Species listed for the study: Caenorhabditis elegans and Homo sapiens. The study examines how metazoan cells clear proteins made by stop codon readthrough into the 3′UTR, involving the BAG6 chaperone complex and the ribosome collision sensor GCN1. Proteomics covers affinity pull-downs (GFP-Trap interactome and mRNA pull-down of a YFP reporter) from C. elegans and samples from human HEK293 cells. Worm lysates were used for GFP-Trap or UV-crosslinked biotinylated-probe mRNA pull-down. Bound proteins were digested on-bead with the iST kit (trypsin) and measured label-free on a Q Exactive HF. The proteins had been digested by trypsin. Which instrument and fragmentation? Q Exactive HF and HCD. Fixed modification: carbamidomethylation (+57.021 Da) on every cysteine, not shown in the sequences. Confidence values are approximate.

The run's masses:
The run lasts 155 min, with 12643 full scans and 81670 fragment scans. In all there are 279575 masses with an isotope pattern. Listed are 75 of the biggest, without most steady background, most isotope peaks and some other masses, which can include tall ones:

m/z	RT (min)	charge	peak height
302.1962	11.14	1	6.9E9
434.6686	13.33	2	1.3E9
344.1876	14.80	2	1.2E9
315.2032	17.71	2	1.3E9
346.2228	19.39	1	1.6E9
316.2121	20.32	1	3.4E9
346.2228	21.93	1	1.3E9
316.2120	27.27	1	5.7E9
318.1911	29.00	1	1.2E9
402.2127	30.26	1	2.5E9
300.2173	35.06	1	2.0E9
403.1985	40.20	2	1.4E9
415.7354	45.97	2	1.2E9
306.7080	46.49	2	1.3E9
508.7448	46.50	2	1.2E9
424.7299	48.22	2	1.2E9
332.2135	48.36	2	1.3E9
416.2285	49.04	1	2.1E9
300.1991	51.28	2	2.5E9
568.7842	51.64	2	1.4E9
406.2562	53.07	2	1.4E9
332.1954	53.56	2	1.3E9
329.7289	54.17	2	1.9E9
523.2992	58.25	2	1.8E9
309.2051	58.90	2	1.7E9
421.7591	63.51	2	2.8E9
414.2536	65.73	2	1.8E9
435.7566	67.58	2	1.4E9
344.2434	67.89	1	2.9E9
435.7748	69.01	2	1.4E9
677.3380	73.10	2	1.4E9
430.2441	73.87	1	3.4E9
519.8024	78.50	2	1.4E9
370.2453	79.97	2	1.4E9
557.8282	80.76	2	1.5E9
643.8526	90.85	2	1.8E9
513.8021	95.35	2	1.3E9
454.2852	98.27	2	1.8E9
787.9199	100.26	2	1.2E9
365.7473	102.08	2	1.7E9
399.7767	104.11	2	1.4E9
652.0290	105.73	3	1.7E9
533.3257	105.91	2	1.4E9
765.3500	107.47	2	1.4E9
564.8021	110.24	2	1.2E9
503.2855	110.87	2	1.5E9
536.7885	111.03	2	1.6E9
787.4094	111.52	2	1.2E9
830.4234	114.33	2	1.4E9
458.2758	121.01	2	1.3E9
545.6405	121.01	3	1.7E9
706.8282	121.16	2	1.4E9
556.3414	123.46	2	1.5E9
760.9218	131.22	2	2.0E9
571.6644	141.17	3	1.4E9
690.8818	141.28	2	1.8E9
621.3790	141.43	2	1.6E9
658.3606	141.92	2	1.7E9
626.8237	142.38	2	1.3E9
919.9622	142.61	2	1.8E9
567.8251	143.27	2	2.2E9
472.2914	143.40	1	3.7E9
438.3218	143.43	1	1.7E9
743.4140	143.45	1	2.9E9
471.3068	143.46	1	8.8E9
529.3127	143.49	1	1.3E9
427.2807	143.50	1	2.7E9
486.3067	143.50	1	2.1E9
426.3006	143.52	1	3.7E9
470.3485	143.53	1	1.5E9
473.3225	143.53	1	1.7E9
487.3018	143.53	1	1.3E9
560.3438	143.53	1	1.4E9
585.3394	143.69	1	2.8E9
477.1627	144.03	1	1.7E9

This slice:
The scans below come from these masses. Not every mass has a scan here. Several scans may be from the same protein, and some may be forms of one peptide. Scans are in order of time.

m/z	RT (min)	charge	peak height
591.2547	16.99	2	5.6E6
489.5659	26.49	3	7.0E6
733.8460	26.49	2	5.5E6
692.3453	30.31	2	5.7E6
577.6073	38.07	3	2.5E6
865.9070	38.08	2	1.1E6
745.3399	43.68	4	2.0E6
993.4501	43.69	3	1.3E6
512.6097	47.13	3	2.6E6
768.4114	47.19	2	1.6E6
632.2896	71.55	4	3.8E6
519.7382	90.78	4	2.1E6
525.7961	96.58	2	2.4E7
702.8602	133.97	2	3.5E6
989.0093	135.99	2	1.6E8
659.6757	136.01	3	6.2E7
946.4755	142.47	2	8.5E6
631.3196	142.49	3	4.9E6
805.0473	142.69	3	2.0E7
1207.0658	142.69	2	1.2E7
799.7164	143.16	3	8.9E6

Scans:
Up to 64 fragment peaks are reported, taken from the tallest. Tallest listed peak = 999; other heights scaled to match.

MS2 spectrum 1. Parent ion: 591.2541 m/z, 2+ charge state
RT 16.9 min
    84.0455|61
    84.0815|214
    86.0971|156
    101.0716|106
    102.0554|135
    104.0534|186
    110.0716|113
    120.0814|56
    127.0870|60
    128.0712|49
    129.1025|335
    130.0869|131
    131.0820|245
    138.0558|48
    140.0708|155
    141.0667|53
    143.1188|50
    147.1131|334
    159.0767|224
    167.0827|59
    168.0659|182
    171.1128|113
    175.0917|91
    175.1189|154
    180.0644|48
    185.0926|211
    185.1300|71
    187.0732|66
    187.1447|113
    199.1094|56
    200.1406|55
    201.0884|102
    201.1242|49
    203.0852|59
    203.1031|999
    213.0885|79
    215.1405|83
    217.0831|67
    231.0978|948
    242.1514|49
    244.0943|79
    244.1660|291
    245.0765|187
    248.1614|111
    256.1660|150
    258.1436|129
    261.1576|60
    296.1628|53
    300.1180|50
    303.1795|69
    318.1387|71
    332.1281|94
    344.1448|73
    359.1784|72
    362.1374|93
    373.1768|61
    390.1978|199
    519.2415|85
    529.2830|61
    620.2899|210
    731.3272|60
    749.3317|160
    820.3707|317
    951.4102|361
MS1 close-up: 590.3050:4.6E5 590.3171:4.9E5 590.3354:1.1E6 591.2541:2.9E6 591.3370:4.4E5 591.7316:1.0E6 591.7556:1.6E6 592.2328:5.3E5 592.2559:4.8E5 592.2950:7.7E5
Ion assignments: 147.1131 (y_1) | 390.1978 (y_3) | 519.2415 (y_4) | 620.2899 (y_5) | 749.3317 (y_6) | 820.3707 (y_7) | 951.4102 (y_8) | 231.0978 (b_2) | 362.1374 (b_3) | 129.1025 (y_1-H2O) | 130.0869 (y_1-NH3) | 258.1436 (y_2-H2O) | 731.3272 (y_6-H2O) | 213.0885 (b_2-H2O) | 203.1031 (a_2) | 175.0917 (MA-CO internal) | 201.0884 (AE internal) | 203.0852 (MA internal) | 244.0943 (EN internal) | 332.1281 (EMA internal) | 84.0455 (immonium E-H2O) | 84.0815 (immonium K-NH3) | 102.0554 (immonium E) | 104.0534 (immonium M)
Call: TEMAETENEK
How sure: firm
Source protein: Calcium-transporting ATPase (sca-1, G5EEK8)

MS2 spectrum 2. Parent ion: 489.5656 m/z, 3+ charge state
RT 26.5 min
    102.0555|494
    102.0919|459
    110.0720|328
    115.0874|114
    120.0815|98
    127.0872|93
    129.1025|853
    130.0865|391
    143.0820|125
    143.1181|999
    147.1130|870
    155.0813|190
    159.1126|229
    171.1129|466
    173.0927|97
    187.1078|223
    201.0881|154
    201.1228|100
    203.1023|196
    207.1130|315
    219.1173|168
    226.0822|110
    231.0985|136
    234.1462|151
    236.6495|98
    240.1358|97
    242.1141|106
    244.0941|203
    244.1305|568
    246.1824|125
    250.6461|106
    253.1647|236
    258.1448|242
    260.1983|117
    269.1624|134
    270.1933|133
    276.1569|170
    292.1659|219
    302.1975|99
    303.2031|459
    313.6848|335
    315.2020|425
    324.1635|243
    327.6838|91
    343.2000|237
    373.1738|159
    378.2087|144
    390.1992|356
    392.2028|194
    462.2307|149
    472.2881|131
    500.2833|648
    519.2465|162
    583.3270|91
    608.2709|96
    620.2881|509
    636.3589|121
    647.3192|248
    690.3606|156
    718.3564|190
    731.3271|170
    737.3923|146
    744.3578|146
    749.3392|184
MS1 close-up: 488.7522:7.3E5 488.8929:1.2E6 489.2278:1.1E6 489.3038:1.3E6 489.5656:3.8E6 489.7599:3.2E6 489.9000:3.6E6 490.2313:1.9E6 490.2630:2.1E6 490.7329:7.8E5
Against scan 1, the neutral mass is about 285.18 Da heavier. Recurring here: that scan's y_1, y_3, y_4, y_5 and y_6. Moved by the same mass: that scan's b_3 to 647.3192 (b_5 here).
Ion assignments: 147.1130 (y_1) | 276.1569 (y_2) | 390.1992 (y_3) | 519.2465 (y_4) | 620.2881 (y_5) | 749.3392 (y_6) | 270.1933 (b_2) | 500.2833 (b_4) | 250.6461 (b_4^2+) | 647.3192 (b_5) | 324.1635 (b_5^2+) | 718.3564 (b_6) | 129.1025 (y_1-H2O) | 130.0865 (y_1-NH3) | 258.1448 (y_2-H2O) | 373.1738 (y_3-NH3) | 731.3271 (y_6-H2O) | 253.1647 (b_2-NH3) | 127.0872 (b_2-NH3^2+) | 472.2881 (a_4) | 690.3606 (a_6) | 102.0555 (immonium E)
Call: IRTEM(+15.99)AETENEK
How sure: firm
Source protein: Calcium-transporting ATPase (sca-1, G5EEK8)

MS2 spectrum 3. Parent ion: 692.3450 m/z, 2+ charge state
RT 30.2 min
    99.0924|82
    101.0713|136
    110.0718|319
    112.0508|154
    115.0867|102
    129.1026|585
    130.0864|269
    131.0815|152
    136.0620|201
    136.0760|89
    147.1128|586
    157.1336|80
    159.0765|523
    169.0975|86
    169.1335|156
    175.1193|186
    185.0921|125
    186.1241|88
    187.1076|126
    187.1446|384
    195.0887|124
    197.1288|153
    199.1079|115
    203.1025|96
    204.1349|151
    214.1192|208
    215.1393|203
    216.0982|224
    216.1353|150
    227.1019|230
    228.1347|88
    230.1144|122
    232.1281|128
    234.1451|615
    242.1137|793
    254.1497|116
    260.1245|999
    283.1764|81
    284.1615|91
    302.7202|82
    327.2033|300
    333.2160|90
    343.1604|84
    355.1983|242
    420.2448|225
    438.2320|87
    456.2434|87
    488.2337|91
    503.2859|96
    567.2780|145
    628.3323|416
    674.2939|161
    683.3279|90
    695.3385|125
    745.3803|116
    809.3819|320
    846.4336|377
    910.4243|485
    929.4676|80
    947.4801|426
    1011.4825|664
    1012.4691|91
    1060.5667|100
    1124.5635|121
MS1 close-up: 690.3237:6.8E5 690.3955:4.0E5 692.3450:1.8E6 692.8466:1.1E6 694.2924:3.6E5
Ion assignments: 147.1128 (y_1) | 234.1451 (y_2) | 333.2160 (y_3) | 420.2448 (y_4) | 567.2780 (y_5) | 695.3385 (y_6) | 809.3819 (y_7) | 910.4243 (y_8) | 1011.4825 (y_9) | 1124.5635 (y_10) | 159.0765 (b_2) | 260.1245 (b_3) | 129.1026 (y_1-H2O) | 130.0864 (y_1-NH3) | 216.1353 (y_2-H2O) | 503.2859 (y_5-CH4SO) | 745.3803 (y_7-CH4SO) | 846.4336 (y_8-CH4SO) | 947.4801 (y_9-CH4SO) | 1060.5667 (y_10-CH4SO) | 242.1137 (b_3-H2O) | 355.1983 (b_4-H2O) | 456.2434 (b_5-H2O) | 131.0815 (a_2) | 232.1281 (a_3) | 169.0975 (SV-H2O internal) | 185.0921 (TT-H2O internal) | 187.1076 (SV internal) | 187.1446 (TL-CO internal) | 197.1288 (TL-H2O internal) | 203.1025 (TT internal) | 215.1393 (TL internal) | 216.0982 (TN internal) | 101.0713 (immonium Q)
Call: TGTLTTNQM(+15.99)SVSK
How sure: firm
Source protein: Calcium-transporting ATPase (sca-1, G5EEK8)

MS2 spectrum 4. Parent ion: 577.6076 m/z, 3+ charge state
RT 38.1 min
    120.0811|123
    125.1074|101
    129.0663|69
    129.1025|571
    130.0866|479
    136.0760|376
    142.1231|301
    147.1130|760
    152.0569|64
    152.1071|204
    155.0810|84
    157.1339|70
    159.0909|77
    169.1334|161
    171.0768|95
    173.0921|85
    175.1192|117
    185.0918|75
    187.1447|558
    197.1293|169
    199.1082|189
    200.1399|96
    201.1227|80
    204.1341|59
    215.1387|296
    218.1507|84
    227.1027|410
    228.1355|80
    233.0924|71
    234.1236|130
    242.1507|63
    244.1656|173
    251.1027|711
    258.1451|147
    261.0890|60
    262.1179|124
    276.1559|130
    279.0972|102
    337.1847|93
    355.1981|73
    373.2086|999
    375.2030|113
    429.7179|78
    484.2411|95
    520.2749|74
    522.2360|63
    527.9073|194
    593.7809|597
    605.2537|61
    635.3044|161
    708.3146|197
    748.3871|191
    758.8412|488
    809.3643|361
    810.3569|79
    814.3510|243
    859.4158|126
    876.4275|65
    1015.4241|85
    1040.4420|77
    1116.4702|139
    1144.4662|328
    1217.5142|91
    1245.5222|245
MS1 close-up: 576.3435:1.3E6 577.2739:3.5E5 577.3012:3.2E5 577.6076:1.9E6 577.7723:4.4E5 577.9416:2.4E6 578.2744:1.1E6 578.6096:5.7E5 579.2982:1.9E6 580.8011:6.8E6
Ion assignments: 147.1130 (y_1) | 276.1559 (y_2) | 373.2086 (y_3) | 593.7809 (y_10^2+) | 708.3146 (y_12^2+) | 758.8412 (y_13^2+) | 809.3643 (y_14^2+) | 215.1387 (b_2) | 129.1025 (y_1-H2O) | 130.0866 (y_1-NH3) | 258.1451 (y_2-H2O) | 355.1981 (y_3-H2O) | 484.2411 (y_4-H2O) | 197.1293 (b_2-H2O) | 187.1447 (a_2) | 155.0810 (GP internal) | 199.1082 (EP-CO internal) | 227.1027 (EP internal) | 261.0890 (EM internal)
Call: LTTNDGPRNEMEPEK
How sure: firm
Source protein: Coronin-7 (pod-1, K8F7Z0)

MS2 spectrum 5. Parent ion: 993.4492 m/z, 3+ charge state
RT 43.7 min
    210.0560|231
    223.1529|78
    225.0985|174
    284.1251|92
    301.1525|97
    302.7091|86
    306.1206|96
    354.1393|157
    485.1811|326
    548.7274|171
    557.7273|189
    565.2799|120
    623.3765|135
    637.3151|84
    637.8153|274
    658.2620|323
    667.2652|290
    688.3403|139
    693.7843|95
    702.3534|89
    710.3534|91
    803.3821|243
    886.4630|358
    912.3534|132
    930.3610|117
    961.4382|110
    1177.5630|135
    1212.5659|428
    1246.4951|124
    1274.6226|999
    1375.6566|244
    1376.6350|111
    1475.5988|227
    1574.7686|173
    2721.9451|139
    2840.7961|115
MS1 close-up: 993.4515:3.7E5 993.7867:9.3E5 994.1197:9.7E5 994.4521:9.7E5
Ion assignments: 565.2799 (y_5) | 702.3534 (y_6) | 803.3821 (y_7) | 1177.5630 (y_11) | 1274.6226 (y_12) | 637.8153 (y_12^2+) | 1375.6566 (y_13) | 688.3403 (y_13^2+) | 1574.7686 (y_15) | 225.0985 (b_2) | 354.1393 (b_3) | 485.1811 (b_4) | 930.3610 (b_9) | 1246.4951 (b_12) | 667.2652 (b_13^2+) | 1475.5988 (b_15) | 912.3534 (b_9-H2O) | 557.7273 (b_11-H2O^2+) | 658.2620 (b_13-H2O^2+) | 693.7843 (b_14-H2O^2+) | 301.1525 (AQT internal)
Call: HSEMPSSSSTTNSAAQTPSTSVTHSTTEK
How sure: firm
Source protein: Coronin-7 (pod-1, K8F7Z0)

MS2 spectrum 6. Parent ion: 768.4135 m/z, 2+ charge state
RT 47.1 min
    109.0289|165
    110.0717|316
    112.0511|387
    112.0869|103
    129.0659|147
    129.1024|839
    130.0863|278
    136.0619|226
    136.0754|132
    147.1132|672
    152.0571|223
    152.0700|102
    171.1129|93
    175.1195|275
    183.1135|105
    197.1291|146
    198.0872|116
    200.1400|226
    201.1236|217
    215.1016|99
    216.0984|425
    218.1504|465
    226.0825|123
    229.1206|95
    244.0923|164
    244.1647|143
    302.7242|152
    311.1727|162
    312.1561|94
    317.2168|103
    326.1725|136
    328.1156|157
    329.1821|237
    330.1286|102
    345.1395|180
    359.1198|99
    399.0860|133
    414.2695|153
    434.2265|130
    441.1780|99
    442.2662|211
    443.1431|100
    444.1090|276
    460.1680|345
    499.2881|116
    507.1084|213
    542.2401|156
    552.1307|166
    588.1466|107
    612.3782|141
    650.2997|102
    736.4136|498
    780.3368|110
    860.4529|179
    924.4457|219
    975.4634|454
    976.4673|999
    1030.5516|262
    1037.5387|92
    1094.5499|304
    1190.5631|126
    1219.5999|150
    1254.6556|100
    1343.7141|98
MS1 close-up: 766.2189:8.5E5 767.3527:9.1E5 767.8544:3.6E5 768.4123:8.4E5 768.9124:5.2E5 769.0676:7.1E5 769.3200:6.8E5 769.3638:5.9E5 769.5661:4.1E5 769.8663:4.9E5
Ion assignments: 147.1132 (y_1) | 218.1504 (y_2) | 317.2168 (y_3) | 924.4457 (y_10) | 1037.5387 (y_11) | 1094.5499 (y_12) | 200.1400 (b_2) | 329.1821 (b_3) | 442.2662 (b_4) | 499.2881 (b_5) | 612.3782 (b_6) | 1219.5999 (b_13) | 129.1024 (y_1-H2O) | 130.0863 (y_1-NH3) | 201.1236 (y_2-NH3) | 860.4529 (y_10-CH4SO) | 1030.5516 (y_12-CH4SO) | 1343.7141 (y_15-CH4SO) | 183.1135 (b_2-NH3) | 311.1727 (b_3-H2O) | 312.1561 (b_3-NH3) | 414.2695 (a_4) | 736.4136 (p-CH4SO^2+)
Call: KAEIGISM(+15.99)GSGTAVAK
How sure: firm
Source protein: Calcium-transporting ATPase (sca-1, G5EEK8)

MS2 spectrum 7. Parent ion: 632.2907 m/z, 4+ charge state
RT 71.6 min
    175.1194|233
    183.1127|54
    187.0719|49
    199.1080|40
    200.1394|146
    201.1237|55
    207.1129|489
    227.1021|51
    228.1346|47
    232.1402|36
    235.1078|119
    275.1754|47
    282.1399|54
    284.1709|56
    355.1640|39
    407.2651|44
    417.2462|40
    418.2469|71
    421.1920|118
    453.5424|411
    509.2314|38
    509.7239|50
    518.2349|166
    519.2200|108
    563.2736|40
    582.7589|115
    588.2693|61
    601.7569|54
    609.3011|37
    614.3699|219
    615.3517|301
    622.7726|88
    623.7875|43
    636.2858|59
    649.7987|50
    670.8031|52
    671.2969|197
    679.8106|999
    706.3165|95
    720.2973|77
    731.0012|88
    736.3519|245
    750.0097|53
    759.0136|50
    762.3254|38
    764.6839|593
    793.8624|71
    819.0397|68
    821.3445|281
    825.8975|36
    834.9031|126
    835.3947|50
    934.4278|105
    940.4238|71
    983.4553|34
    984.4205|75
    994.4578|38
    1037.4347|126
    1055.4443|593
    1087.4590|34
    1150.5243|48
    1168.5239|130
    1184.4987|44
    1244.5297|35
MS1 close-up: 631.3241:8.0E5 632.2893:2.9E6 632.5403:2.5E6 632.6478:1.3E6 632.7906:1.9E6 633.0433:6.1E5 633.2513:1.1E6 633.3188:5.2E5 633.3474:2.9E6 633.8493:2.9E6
Ion assignments: 175.1194 (y_1) | 518.2349 (y_8^2+) | 582.7589 (y_9^2+) | 421.1920 (y_10^3+) | 679.8106 (y_11^2+) | 453.5424 (y_11^3+) | 736.3519 (y_12^2+) | 793.8624 (y_13^2+) | 731.0012 (y_18^3+) | 764.6839 (y_19^3+) | 819.0397 (y_20^3+) | 235.1078 (b_2) | 940.4238 (b_8) | 1055.4443 (b_9) | 1168.5239 (b_10) | 509.2314 (y_8-H2O^2+) | 509.7239 (y_8-NH3^2+) | 1244.5297 (y_10-NH3) | 622.7726 (y_10-NH3^2+) | 670.8031 (y_11-H2O^2+) | 671.2969 (y_11-NH3^2+) | 1037.4347 (b_9-H2O) | 519.2200 (b_9-H2O^2+) | 1150.5243 (b_10-H2O) | 207.1129 (a_2) | 199.1080 (PE-CO internal) | 227.1021 (PE internal) | 355.1640 (PEQ internal)
Call: AYTGREFDDLPPEQQ(+0.98)SEACRR
How sure: speculative
Alternative assignments: AYTGREFDDLPPEQ(+0.98)QSEACRR [speculative]
Source protein: Calcium-transporting ATPase (sca-1, G5EEK8), if the peptide is right

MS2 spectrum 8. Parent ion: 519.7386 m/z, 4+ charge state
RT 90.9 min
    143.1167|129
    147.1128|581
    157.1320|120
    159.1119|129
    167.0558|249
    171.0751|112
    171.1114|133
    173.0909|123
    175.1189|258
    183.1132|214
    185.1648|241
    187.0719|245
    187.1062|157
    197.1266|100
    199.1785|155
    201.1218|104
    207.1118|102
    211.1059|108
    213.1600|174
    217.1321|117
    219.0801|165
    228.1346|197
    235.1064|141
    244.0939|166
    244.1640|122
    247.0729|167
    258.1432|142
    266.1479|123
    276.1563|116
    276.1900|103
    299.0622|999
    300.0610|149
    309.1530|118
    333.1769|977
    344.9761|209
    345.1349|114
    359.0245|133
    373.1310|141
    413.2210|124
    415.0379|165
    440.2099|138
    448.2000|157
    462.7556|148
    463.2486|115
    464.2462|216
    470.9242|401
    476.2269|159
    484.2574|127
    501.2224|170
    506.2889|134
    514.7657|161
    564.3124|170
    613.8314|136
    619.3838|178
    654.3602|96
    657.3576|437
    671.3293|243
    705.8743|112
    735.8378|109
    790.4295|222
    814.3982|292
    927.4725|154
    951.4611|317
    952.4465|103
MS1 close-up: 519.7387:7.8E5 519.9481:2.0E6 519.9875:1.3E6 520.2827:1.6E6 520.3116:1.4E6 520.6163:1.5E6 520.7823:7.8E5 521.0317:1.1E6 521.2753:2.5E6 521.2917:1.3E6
Ion assignments: 175.1189 (y_1) | 413.2210 (y_3) | 207.1118 (y_3^2+) | 484.2574 (y_4) | 654.3602 (y_6) | 814.3982 (y_7) | 951.4611 (y_8) | 476.2269 (y_8^2+) | 671.3293 (y_11^2+) | 735.8378 (y_12^2+) | 228.1346 (b_2) | 211.1059 (b_2-NH3)
Call: LNMDMEYNIHCGIAHTR selected as M+1
How sure: firm
Source protein: glutamine--fructose-6-phosphate transaminase (isomerizing) (gfat-2, Q19699)

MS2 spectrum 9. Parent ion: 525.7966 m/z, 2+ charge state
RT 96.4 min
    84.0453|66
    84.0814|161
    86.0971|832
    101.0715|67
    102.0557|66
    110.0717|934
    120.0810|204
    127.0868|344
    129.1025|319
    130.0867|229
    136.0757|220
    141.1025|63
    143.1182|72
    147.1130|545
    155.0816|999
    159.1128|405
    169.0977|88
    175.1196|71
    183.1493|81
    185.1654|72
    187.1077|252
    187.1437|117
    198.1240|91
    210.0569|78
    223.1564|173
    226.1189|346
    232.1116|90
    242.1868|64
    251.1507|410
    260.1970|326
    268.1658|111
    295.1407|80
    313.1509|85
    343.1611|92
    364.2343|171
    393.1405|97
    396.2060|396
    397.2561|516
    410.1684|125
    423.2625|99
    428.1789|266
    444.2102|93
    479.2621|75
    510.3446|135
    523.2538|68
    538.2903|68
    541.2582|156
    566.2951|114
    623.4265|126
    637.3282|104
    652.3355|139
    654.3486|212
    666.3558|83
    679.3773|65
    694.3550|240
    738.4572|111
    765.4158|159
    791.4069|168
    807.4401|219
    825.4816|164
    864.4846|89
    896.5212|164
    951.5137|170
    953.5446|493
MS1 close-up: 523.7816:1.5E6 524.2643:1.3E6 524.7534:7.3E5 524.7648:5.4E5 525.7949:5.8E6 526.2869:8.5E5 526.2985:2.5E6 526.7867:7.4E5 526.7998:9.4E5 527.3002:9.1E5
Ion assignments: 147.1130 (y_1) | 260.1970 (y_2) | 423.2625 (y_3) | 538.2903 (y_4) | 652.3355 (y_5) | 765.4158 (y_6) | 864.4846 (y_7) | 951.5137 (y_8) | 187.1077 (b_2) | 791.4069 (b_7) | 129.1025 (y_1-H2O) | 130.0867 (y_1-NH3) | 242.1868 (y_2-H2O) | 169.0977 (b_2-H2O) | 268.1658 (b_3-H2O) | 159.1128 (a_2) | 343.1611 (LND internal) | 393.1405 (NDY internal) | 84.0814 (immonium K-NH3) | 86.0971 (immonium L/I) | 136.0757 (immonium Y)
Call: VSVLNDYIK
How sure: firm
Source protein: glutamine--fructose-6-phosphate transaminase (isomerizing) (gfat-2, Q19699)

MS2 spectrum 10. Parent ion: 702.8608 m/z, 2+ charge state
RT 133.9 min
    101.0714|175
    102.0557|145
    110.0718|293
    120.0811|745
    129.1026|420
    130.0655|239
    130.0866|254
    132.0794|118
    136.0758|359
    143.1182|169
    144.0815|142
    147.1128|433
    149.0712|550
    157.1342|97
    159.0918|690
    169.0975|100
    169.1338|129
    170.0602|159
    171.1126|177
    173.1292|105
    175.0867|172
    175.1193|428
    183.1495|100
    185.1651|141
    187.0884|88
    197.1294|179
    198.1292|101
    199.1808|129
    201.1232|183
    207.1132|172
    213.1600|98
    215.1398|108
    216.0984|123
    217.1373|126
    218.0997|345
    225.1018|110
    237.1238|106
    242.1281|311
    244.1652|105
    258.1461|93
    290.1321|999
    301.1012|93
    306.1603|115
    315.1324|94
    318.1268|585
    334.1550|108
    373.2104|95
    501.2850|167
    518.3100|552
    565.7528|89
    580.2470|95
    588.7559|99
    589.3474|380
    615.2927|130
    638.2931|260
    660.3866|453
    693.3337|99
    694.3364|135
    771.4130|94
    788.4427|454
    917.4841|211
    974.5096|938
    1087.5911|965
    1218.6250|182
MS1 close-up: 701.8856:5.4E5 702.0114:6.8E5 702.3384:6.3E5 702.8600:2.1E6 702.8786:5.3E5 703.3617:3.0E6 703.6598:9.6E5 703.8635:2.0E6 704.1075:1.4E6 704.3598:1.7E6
Ion assignments: 175.1193 (y_1) | 518.3100 (y_4) | 589.3474 (y_5) | 660.3866 (y_6) | 788.4427 (y_7) | 917.4841 (y_8) | 974.5096 (y_9) | 1087.5911 (y_10) | 1218.6250 (y_11) | 318.1268 (b_2) | 501.2850 (y_4-NH3) | 771.4130 (y_7-NH3) | 290.1321 (a_2) | 143.1182 (LG-CO internal) | 169.0975 (AP internal) | 169.1338 (PV-CO internal) | 171.1126 (LG internal) | 197.1294 (PV internal) | 315.1324 (GEQ internal) | 101.0714 (immonium Q) | 102.0557 (immonium E) | 120.0811 (immonium F) | 159.0918 (immonium W)
Call: WMLGEQAAPVFR
How sure: firm
Source protein: Coronin-7 (pod-1, K8F7Z0)

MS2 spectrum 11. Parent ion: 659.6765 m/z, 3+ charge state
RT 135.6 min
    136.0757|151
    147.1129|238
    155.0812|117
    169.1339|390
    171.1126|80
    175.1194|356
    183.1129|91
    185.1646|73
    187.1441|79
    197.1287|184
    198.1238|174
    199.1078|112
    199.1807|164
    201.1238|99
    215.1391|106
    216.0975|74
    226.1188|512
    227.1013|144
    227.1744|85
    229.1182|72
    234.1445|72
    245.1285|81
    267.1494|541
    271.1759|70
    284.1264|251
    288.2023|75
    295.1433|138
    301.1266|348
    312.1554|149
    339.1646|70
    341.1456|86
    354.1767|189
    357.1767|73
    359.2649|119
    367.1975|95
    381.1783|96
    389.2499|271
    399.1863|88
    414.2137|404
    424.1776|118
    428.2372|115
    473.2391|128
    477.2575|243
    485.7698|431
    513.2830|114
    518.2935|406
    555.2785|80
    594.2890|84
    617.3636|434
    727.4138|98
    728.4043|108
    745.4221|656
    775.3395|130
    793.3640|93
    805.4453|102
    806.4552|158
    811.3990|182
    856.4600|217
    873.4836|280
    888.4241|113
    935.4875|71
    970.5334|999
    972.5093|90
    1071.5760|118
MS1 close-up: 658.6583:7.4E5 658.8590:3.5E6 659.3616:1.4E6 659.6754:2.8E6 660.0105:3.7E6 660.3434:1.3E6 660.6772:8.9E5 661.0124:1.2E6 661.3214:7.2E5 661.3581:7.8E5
Ion assignments: 175.1194 (y_1) | 288.2023 (y_2) | 389.2499 (y_3) | 518.2935 (y_4) | 617.3636 (y_5) | 745.4221 (y_6) | 873.4836 (y_7) | 970.5334 (y_8) | 485.7698 (y_8^2+) | 1071.5760 (y_9) | 295.1433 (b_2) | 793.3640 (b_8) | 271.1759 (y_2-NH3) | 727.4138 (y_6-H2O) | 728.4043 (y_6-NH3) | 856.4600 (y_7-NH3) | 428.2372 (y_7-H2O^2+) | 477.2575 (y_8-NH3^2+) | 775.3395 (b_8-H2O) | 888.4241 (b_9-H2O) | 267.1494 (a_2) | 155.0812 (GP internal) | 171.1126 (GL internal) | 187.1441 (LT-CO internal) | 197.1287 (LT-H2O internal) | 198.1238 (PQ-CO internal) | 199.1078 (TP internal) | 201.1238 (VE-CO internal) | 215.1391 (LT internal) | 216.0975 (GTG internal) | 226.1188 (PQ internal) | 227.1013 (PE internal) | 229.1182 (VE internal) | 284.1264 (GPE internal) | 339.1646 (QVE-H2O internal) | 341.1456 (GPEG internal) | 354.1767 (PQQ internal) | 357.1767 (QVE internal)
Call: FFGTGPEGLTPQQVETLR
How sure: firm
Source protein: Calcium-transporting ATPase (sca-1, G5EEK8)

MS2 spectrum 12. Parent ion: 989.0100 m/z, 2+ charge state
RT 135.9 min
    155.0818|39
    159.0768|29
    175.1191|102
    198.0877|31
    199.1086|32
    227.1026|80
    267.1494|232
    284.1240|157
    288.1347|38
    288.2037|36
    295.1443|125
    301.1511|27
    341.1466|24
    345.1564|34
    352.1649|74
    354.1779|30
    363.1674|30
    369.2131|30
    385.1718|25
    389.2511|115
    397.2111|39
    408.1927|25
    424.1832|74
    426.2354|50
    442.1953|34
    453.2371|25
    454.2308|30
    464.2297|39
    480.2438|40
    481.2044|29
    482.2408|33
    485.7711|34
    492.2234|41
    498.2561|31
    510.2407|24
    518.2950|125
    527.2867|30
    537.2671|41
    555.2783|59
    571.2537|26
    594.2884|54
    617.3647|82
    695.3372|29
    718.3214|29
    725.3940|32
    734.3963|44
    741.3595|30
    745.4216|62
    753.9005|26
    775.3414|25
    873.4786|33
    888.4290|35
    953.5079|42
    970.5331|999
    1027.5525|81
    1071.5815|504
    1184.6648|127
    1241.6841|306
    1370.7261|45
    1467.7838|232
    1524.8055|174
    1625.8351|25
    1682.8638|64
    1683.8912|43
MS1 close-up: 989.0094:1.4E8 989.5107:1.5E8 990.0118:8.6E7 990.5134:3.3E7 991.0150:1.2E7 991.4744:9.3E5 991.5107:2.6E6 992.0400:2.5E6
Same neutral mass as scan 11, at another charge and at about the same time. Recurring here: scan 11's y_2, y_3, y_4, y_5, y_6, y_7, y_8 and y_9.
Ion assignments: 175.1191 (y_1) | 288.2037 (y_2) | 389.2511 (y_3) | 518.2950 (y_4) | 617.3647 (y_5) | 745.4216 (y_6) | 873.4786 (y_7) | 970.5331 (y_8) | 1071.5815 (y_9) | 1184.6648 (y_10) | 1241.6841 (y_11) | 1370.7261 (y_12) | 1467.7838 (y_13) | 734.3963 (y_13^2+) | 1524.8055 (y_14) | 1682.8638 (y_16) | 295.1443 (b_2) | 352.1649 (b_3) | 510.2407 (b_5) | 953.5079 (y_8-NH3) | 527.2867 (y_9-H2O^2+) | 725.3940 (y_13-H2O^2+) | 753.9005 (y_14-H2O^2+) | 492.2234 (b_5-H2O) | 718.3214 (b_7-H2O) | 775.3414 (b_8-H2O) | 888.4290 (b_9-H2O) | 267.1494 (a_2) | 482.2408 (a_5) | 155.0818 (GP internal) | 159.0768 (GT internal) | 199.1086 (TP internal) | 227.1026 (PE internal) | 284.1240 (GPE internal) | 341.1466 (GPEG internal) | 354.1779 (PQQ internal) | 363.1674 (FGTG internal) | 369.2131 (GLTP internal) | 385.1718 (TGPE internal) | 397.2111 (PEGL internal) | 498.2561 (PEGLT internal)
Call: FFGTGPEGLTPQQVETLR
How sure: firm
Source protein: Calcium-transporting ATPase (sca-1, G5EEK8)

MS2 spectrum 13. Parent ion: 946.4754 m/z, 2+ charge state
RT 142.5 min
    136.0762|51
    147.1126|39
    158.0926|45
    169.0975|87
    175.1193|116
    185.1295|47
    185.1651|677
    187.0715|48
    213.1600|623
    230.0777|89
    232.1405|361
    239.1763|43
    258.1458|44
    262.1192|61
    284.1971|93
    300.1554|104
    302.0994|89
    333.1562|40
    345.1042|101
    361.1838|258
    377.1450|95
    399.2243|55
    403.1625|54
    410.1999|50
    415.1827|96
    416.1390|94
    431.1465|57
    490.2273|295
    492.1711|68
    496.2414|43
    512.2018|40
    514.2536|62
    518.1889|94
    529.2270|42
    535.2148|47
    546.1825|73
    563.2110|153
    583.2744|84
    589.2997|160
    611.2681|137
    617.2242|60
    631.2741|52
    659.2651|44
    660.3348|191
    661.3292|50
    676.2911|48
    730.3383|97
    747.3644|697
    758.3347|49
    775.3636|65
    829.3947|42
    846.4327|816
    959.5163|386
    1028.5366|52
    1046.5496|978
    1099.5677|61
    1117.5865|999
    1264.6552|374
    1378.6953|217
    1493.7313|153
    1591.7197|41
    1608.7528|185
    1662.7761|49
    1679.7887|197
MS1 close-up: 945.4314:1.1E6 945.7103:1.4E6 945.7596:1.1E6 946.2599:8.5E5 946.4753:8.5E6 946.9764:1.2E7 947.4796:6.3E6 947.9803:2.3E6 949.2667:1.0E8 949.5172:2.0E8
Ion assignments: 175.1193 (y_1) | 232.1405 (y_2) | 361.1838 (y_3) | 490.2273 (y_4) | 589.2997 (y_5) | 660.3348 (y_6) | 747.3644 (y_7) | 846.4327 (y_8) | 959.5163 (y_9) | 1046.5496 (y_10) | 1117.5865 (y_11) | 1264.6552 (y_12) | 1378.6953 (y_13) | 1493.7313 (y_14) | 1608.7528 (y_15) | 1679.7887 (y_16) | 213.1600 (b_2) | 284.1971 (b_3) | 399.2243 (b_4) | 514.2536 (b_5) | 775.3636 (b_7) | 158.0926 (y_1-NH3) | 730.3383 (y_7-NH3) | 1028.5366 (y_10-H2O) | 1099.5677 (y_11-H2O) | 1591.7197 (y_15-NH3) | 1662.7761 (y_16-NH3) | 496.2414 (b_5-H2O) | 611.2681 (b_6-NH3) | 758.3347 (b_7-NH3) | 185.1651 (a_2) | 185.1295 (LA internal) | 187.0715 (AD internal) | 230.0777 (DN internal) | 258.1458 (VSA internal) | 262.1192 (NF internal) | 300.1554 (LAD internal) | 302.0994 (ADD internal) | 333.1562 (NFA internal) | 345.1042 (DDN internal) | 377.1450 (DNF internal) | 415.1827 (LADD internal) | 416.1390 (ADDN internal) | 492.1711 (DDNF internal)
Call: VLADDNFASIVSAVEEGR
How sure: firm
Source protein: Calcium-transporting ATPase (sca-1, G5EEK8)

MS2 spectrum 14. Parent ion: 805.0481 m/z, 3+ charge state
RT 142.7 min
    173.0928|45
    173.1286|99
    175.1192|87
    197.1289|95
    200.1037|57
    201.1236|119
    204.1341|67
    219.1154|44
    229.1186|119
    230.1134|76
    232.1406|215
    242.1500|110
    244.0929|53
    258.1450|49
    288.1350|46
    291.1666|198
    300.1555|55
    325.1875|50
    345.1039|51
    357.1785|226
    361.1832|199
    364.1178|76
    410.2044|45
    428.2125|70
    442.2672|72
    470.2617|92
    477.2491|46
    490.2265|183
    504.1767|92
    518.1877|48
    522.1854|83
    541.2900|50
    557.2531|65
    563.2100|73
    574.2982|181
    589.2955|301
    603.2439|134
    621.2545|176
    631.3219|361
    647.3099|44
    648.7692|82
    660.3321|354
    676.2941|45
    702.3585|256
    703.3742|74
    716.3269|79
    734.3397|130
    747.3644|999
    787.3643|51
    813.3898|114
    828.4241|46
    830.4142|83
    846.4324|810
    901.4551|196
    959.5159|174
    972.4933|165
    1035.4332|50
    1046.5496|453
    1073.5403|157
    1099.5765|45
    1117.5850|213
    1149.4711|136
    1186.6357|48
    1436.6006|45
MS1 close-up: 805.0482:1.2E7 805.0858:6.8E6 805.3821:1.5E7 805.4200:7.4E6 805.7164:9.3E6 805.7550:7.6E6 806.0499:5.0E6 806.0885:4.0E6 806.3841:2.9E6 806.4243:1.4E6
Compared with scan 13, the neutral mass is about 521.19 Da heavier. Shared peaks include that scan's y_4, y_5, y_6, y_7, y_8, y_9, y_10 and y_11. Shifted by that mass: that scan's b_2 to 734.3397 (b_7 here), b_5 to 1035.4332 (b_10 here).
Ion assignments: 175.1192 (y_1) | 232.1406 (y_2) | 361.1832 (y_3) | 490.2265 (y_4) | 589.2955 (y_5) | 660.3321 (y_6) | 747.3644 (y_7) | 846.4324 (y_8) | 959.5159 (y_9) | 1046.5496 (y_10) | 1117.5850 (y_11) | 522.1854 (b_5) | 621.2545 (b_6) | 734.3397 (b_7) | 1035.4332 (b_10) | 1149.4711 (b_11) | 828.4241 (y_8-H2O) | 1099.5765 (y_11-H2O) | 504.1767 (b_5-H2O) | 557.2531 (b_6-CH4SO) | 603.2439 (b_6-H2O) | 716.3269 (b_7-H2O) | 787.3643 (b_8-H2O) | 1436.6006 (b_14-H2O) | 173.1286 (SI-CO internal) | 201.1236 (SI internal) | 229.1186 (VE internal) | 258.1450 (VSA internal) | 300.1555 (LAD internal) | 345.1039 (DDN internal) | 364.1178 (SEM(+15.99) internal)
Call: SASEM(+15.99)VLADDNFASIVSAVEEGR
How sure: firm
Source protein: Calcium-transporting ATPase (sca-1, G5EEK8)

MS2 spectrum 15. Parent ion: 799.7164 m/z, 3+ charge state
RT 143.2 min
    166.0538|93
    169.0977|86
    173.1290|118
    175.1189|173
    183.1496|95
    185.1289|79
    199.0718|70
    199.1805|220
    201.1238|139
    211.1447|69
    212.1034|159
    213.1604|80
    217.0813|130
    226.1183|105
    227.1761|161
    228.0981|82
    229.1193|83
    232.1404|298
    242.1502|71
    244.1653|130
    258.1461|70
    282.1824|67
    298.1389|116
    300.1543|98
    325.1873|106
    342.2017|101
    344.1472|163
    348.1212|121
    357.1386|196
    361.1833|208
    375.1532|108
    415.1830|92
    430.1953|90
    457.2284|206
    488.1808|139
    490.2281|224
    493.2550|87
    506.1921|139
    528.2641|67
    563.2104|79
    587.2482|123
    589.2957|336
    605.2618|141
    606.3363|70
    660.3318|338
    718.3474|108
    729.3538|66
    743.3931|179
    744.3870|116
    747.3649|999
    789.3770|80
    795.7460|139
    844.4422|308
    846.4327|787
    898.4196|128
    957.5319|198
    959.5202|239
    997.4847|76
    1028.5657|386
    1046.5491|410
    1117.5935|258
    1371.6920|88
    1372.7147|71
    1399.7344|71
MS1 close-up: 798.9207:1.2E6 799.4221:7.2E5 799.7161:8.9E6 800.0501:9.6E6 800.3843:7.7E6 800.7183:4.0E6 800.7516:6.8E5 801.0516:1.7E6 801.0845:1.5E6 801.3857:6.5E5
Compared with scan 14, this peptide measures about 16.00 Da lighter. Shared peaks include scan 14's y_4, y_5, y_6, y_7, y_8, y_9, y_10 and y_11. Shifted by that mass: that scan's b_5 to 506.1921, b_6 to 605.2618, b_7 to 718.3474.
Ion assignments: 175.1189 (y_1) | 232.1404 (y_2) | 361.1833 (y_3) | 490.2281 (y_4) | 589.2957 (y_5) | 660.3318 (y_6) | 747.3649 (y_7) | 846.4327 (y_8) | 959.5202 (y_9) | 1046.5491 (y_10) | 1117.5935 (y_11) | 375.1532 (b_4) | 506.1921 (b_5) | 605.2618 (b_6) | 718.3474 (b_7) | 789.3770 (b_8) | 729.3538 (y_7-H2O) | 228.0981 (b_3-H2O) | 357.1386 (b_4-H2O) | 488.1808 (b_5-H2O) | 587.2482 (b_6-H2O) | 173.1290 (SI-CO internal) | 185.1289 (LA internal) | 199.0718 (SE-H2O internal) | 201.1238 (SI internal) | 213.1604 (VL internal) | 217.0813 (SE internal) | 229.1193 (VE internal) | 258.1461 (VSA internal) | 300.1543 (LAD internal) | 348.1212 (SEM internal) | 415.1830 (LADD internal)
Call: SASEMVLADDNFASIVSAVEEGR
How sure: firm
Source protein: Calcium-transporting ATPase (sca-1, G5EEK8)

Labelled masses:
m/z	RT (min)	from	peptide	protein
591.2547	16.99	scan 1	TEMAETENEK	sca-1
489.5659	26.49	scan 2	IRTEM(+15.99)AETENEK	sca-1
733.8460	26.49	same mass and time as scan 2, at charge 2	IRTEM(+15.99)AETENEK	sca-1
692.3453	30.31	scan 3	TGTLTTNQM(+15.99)SVSK	sca-1
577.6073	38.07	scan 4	LTTNDGPRNEMEPEK	pod-1
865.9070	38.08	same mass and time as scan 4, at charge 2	LTTNDGPRNEMEPEK	pod-1
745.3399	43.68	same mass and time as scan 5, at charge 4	HSEMPSSSSTTNSAAQTPSTSVTHSTTEK	pod-1
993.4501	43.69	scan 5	HSEMPSSSSTTNSAAQTPSTSVTHSTTEK	pod-1
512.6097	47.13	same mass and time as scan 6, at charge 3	KAEIGISM(+15.99)GSGTAVAK	sca-1
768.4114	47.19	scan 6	KAEIGISM(+15.99)GSGTAVAK	sca-1
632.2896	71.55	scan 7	AYTGREFDDLPPEQQ(+0.98)SEACRR (only a guess)	sca-1, if the peptide is right
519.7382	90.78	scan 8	LNMDMEYNIHCGIAHTR selected as M+1	gfat-2
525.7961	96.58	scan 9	VSVLNDYIK	gfat-2
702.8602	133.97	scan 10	WMLGEQAAPVFR	pod-1
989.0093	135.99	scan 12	FFGTGPEGLTPQQVETLR	sca-1
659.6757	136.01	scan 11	FFGTGPEGLTPQQVETLR	sca-1
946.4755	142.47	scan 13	VLADDNFASIVSAVEEGR	sca-1
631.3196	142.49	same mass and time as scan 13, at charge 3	VLADDNFASIVSAVEEGR	sca-1
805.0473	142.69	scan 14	SASEM(+15.99)VLADDNFASIVSAVEEGR	sca-1
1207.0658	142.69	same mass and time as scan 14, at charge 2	SASEM(+15.99)VLADDNFASIVSAVEEGR	sca-1
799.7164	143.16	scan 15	SASEMVLADDNFASIVSAVEEGR	sca-1

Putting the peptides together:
- Scans 1, 2, 3, 6, 11, 12, 13, 14 and 15: 7 peptides of Calcium-transporting ATPase (sca-1, G5EEK8). These scans cover residues 15-32, 237-248, 355-367 and 714-752 of its 1059 residues. Scan 7 may belong here too.
- Scans 4, 5 and 10: 3 peptides of Coronin-7 (pod-1, K8F7Z0). These scans cover residues 702-716, 973-984 and 1005-1033 of its 1101 residues.
- Scans 8 and 9: 2 peptides of glutamine--fructose-6-phosphate transaminase (isomerizing) (gfat-2, Q19699). These scans cover residues 64-72 and 78-94 of its 710 residues.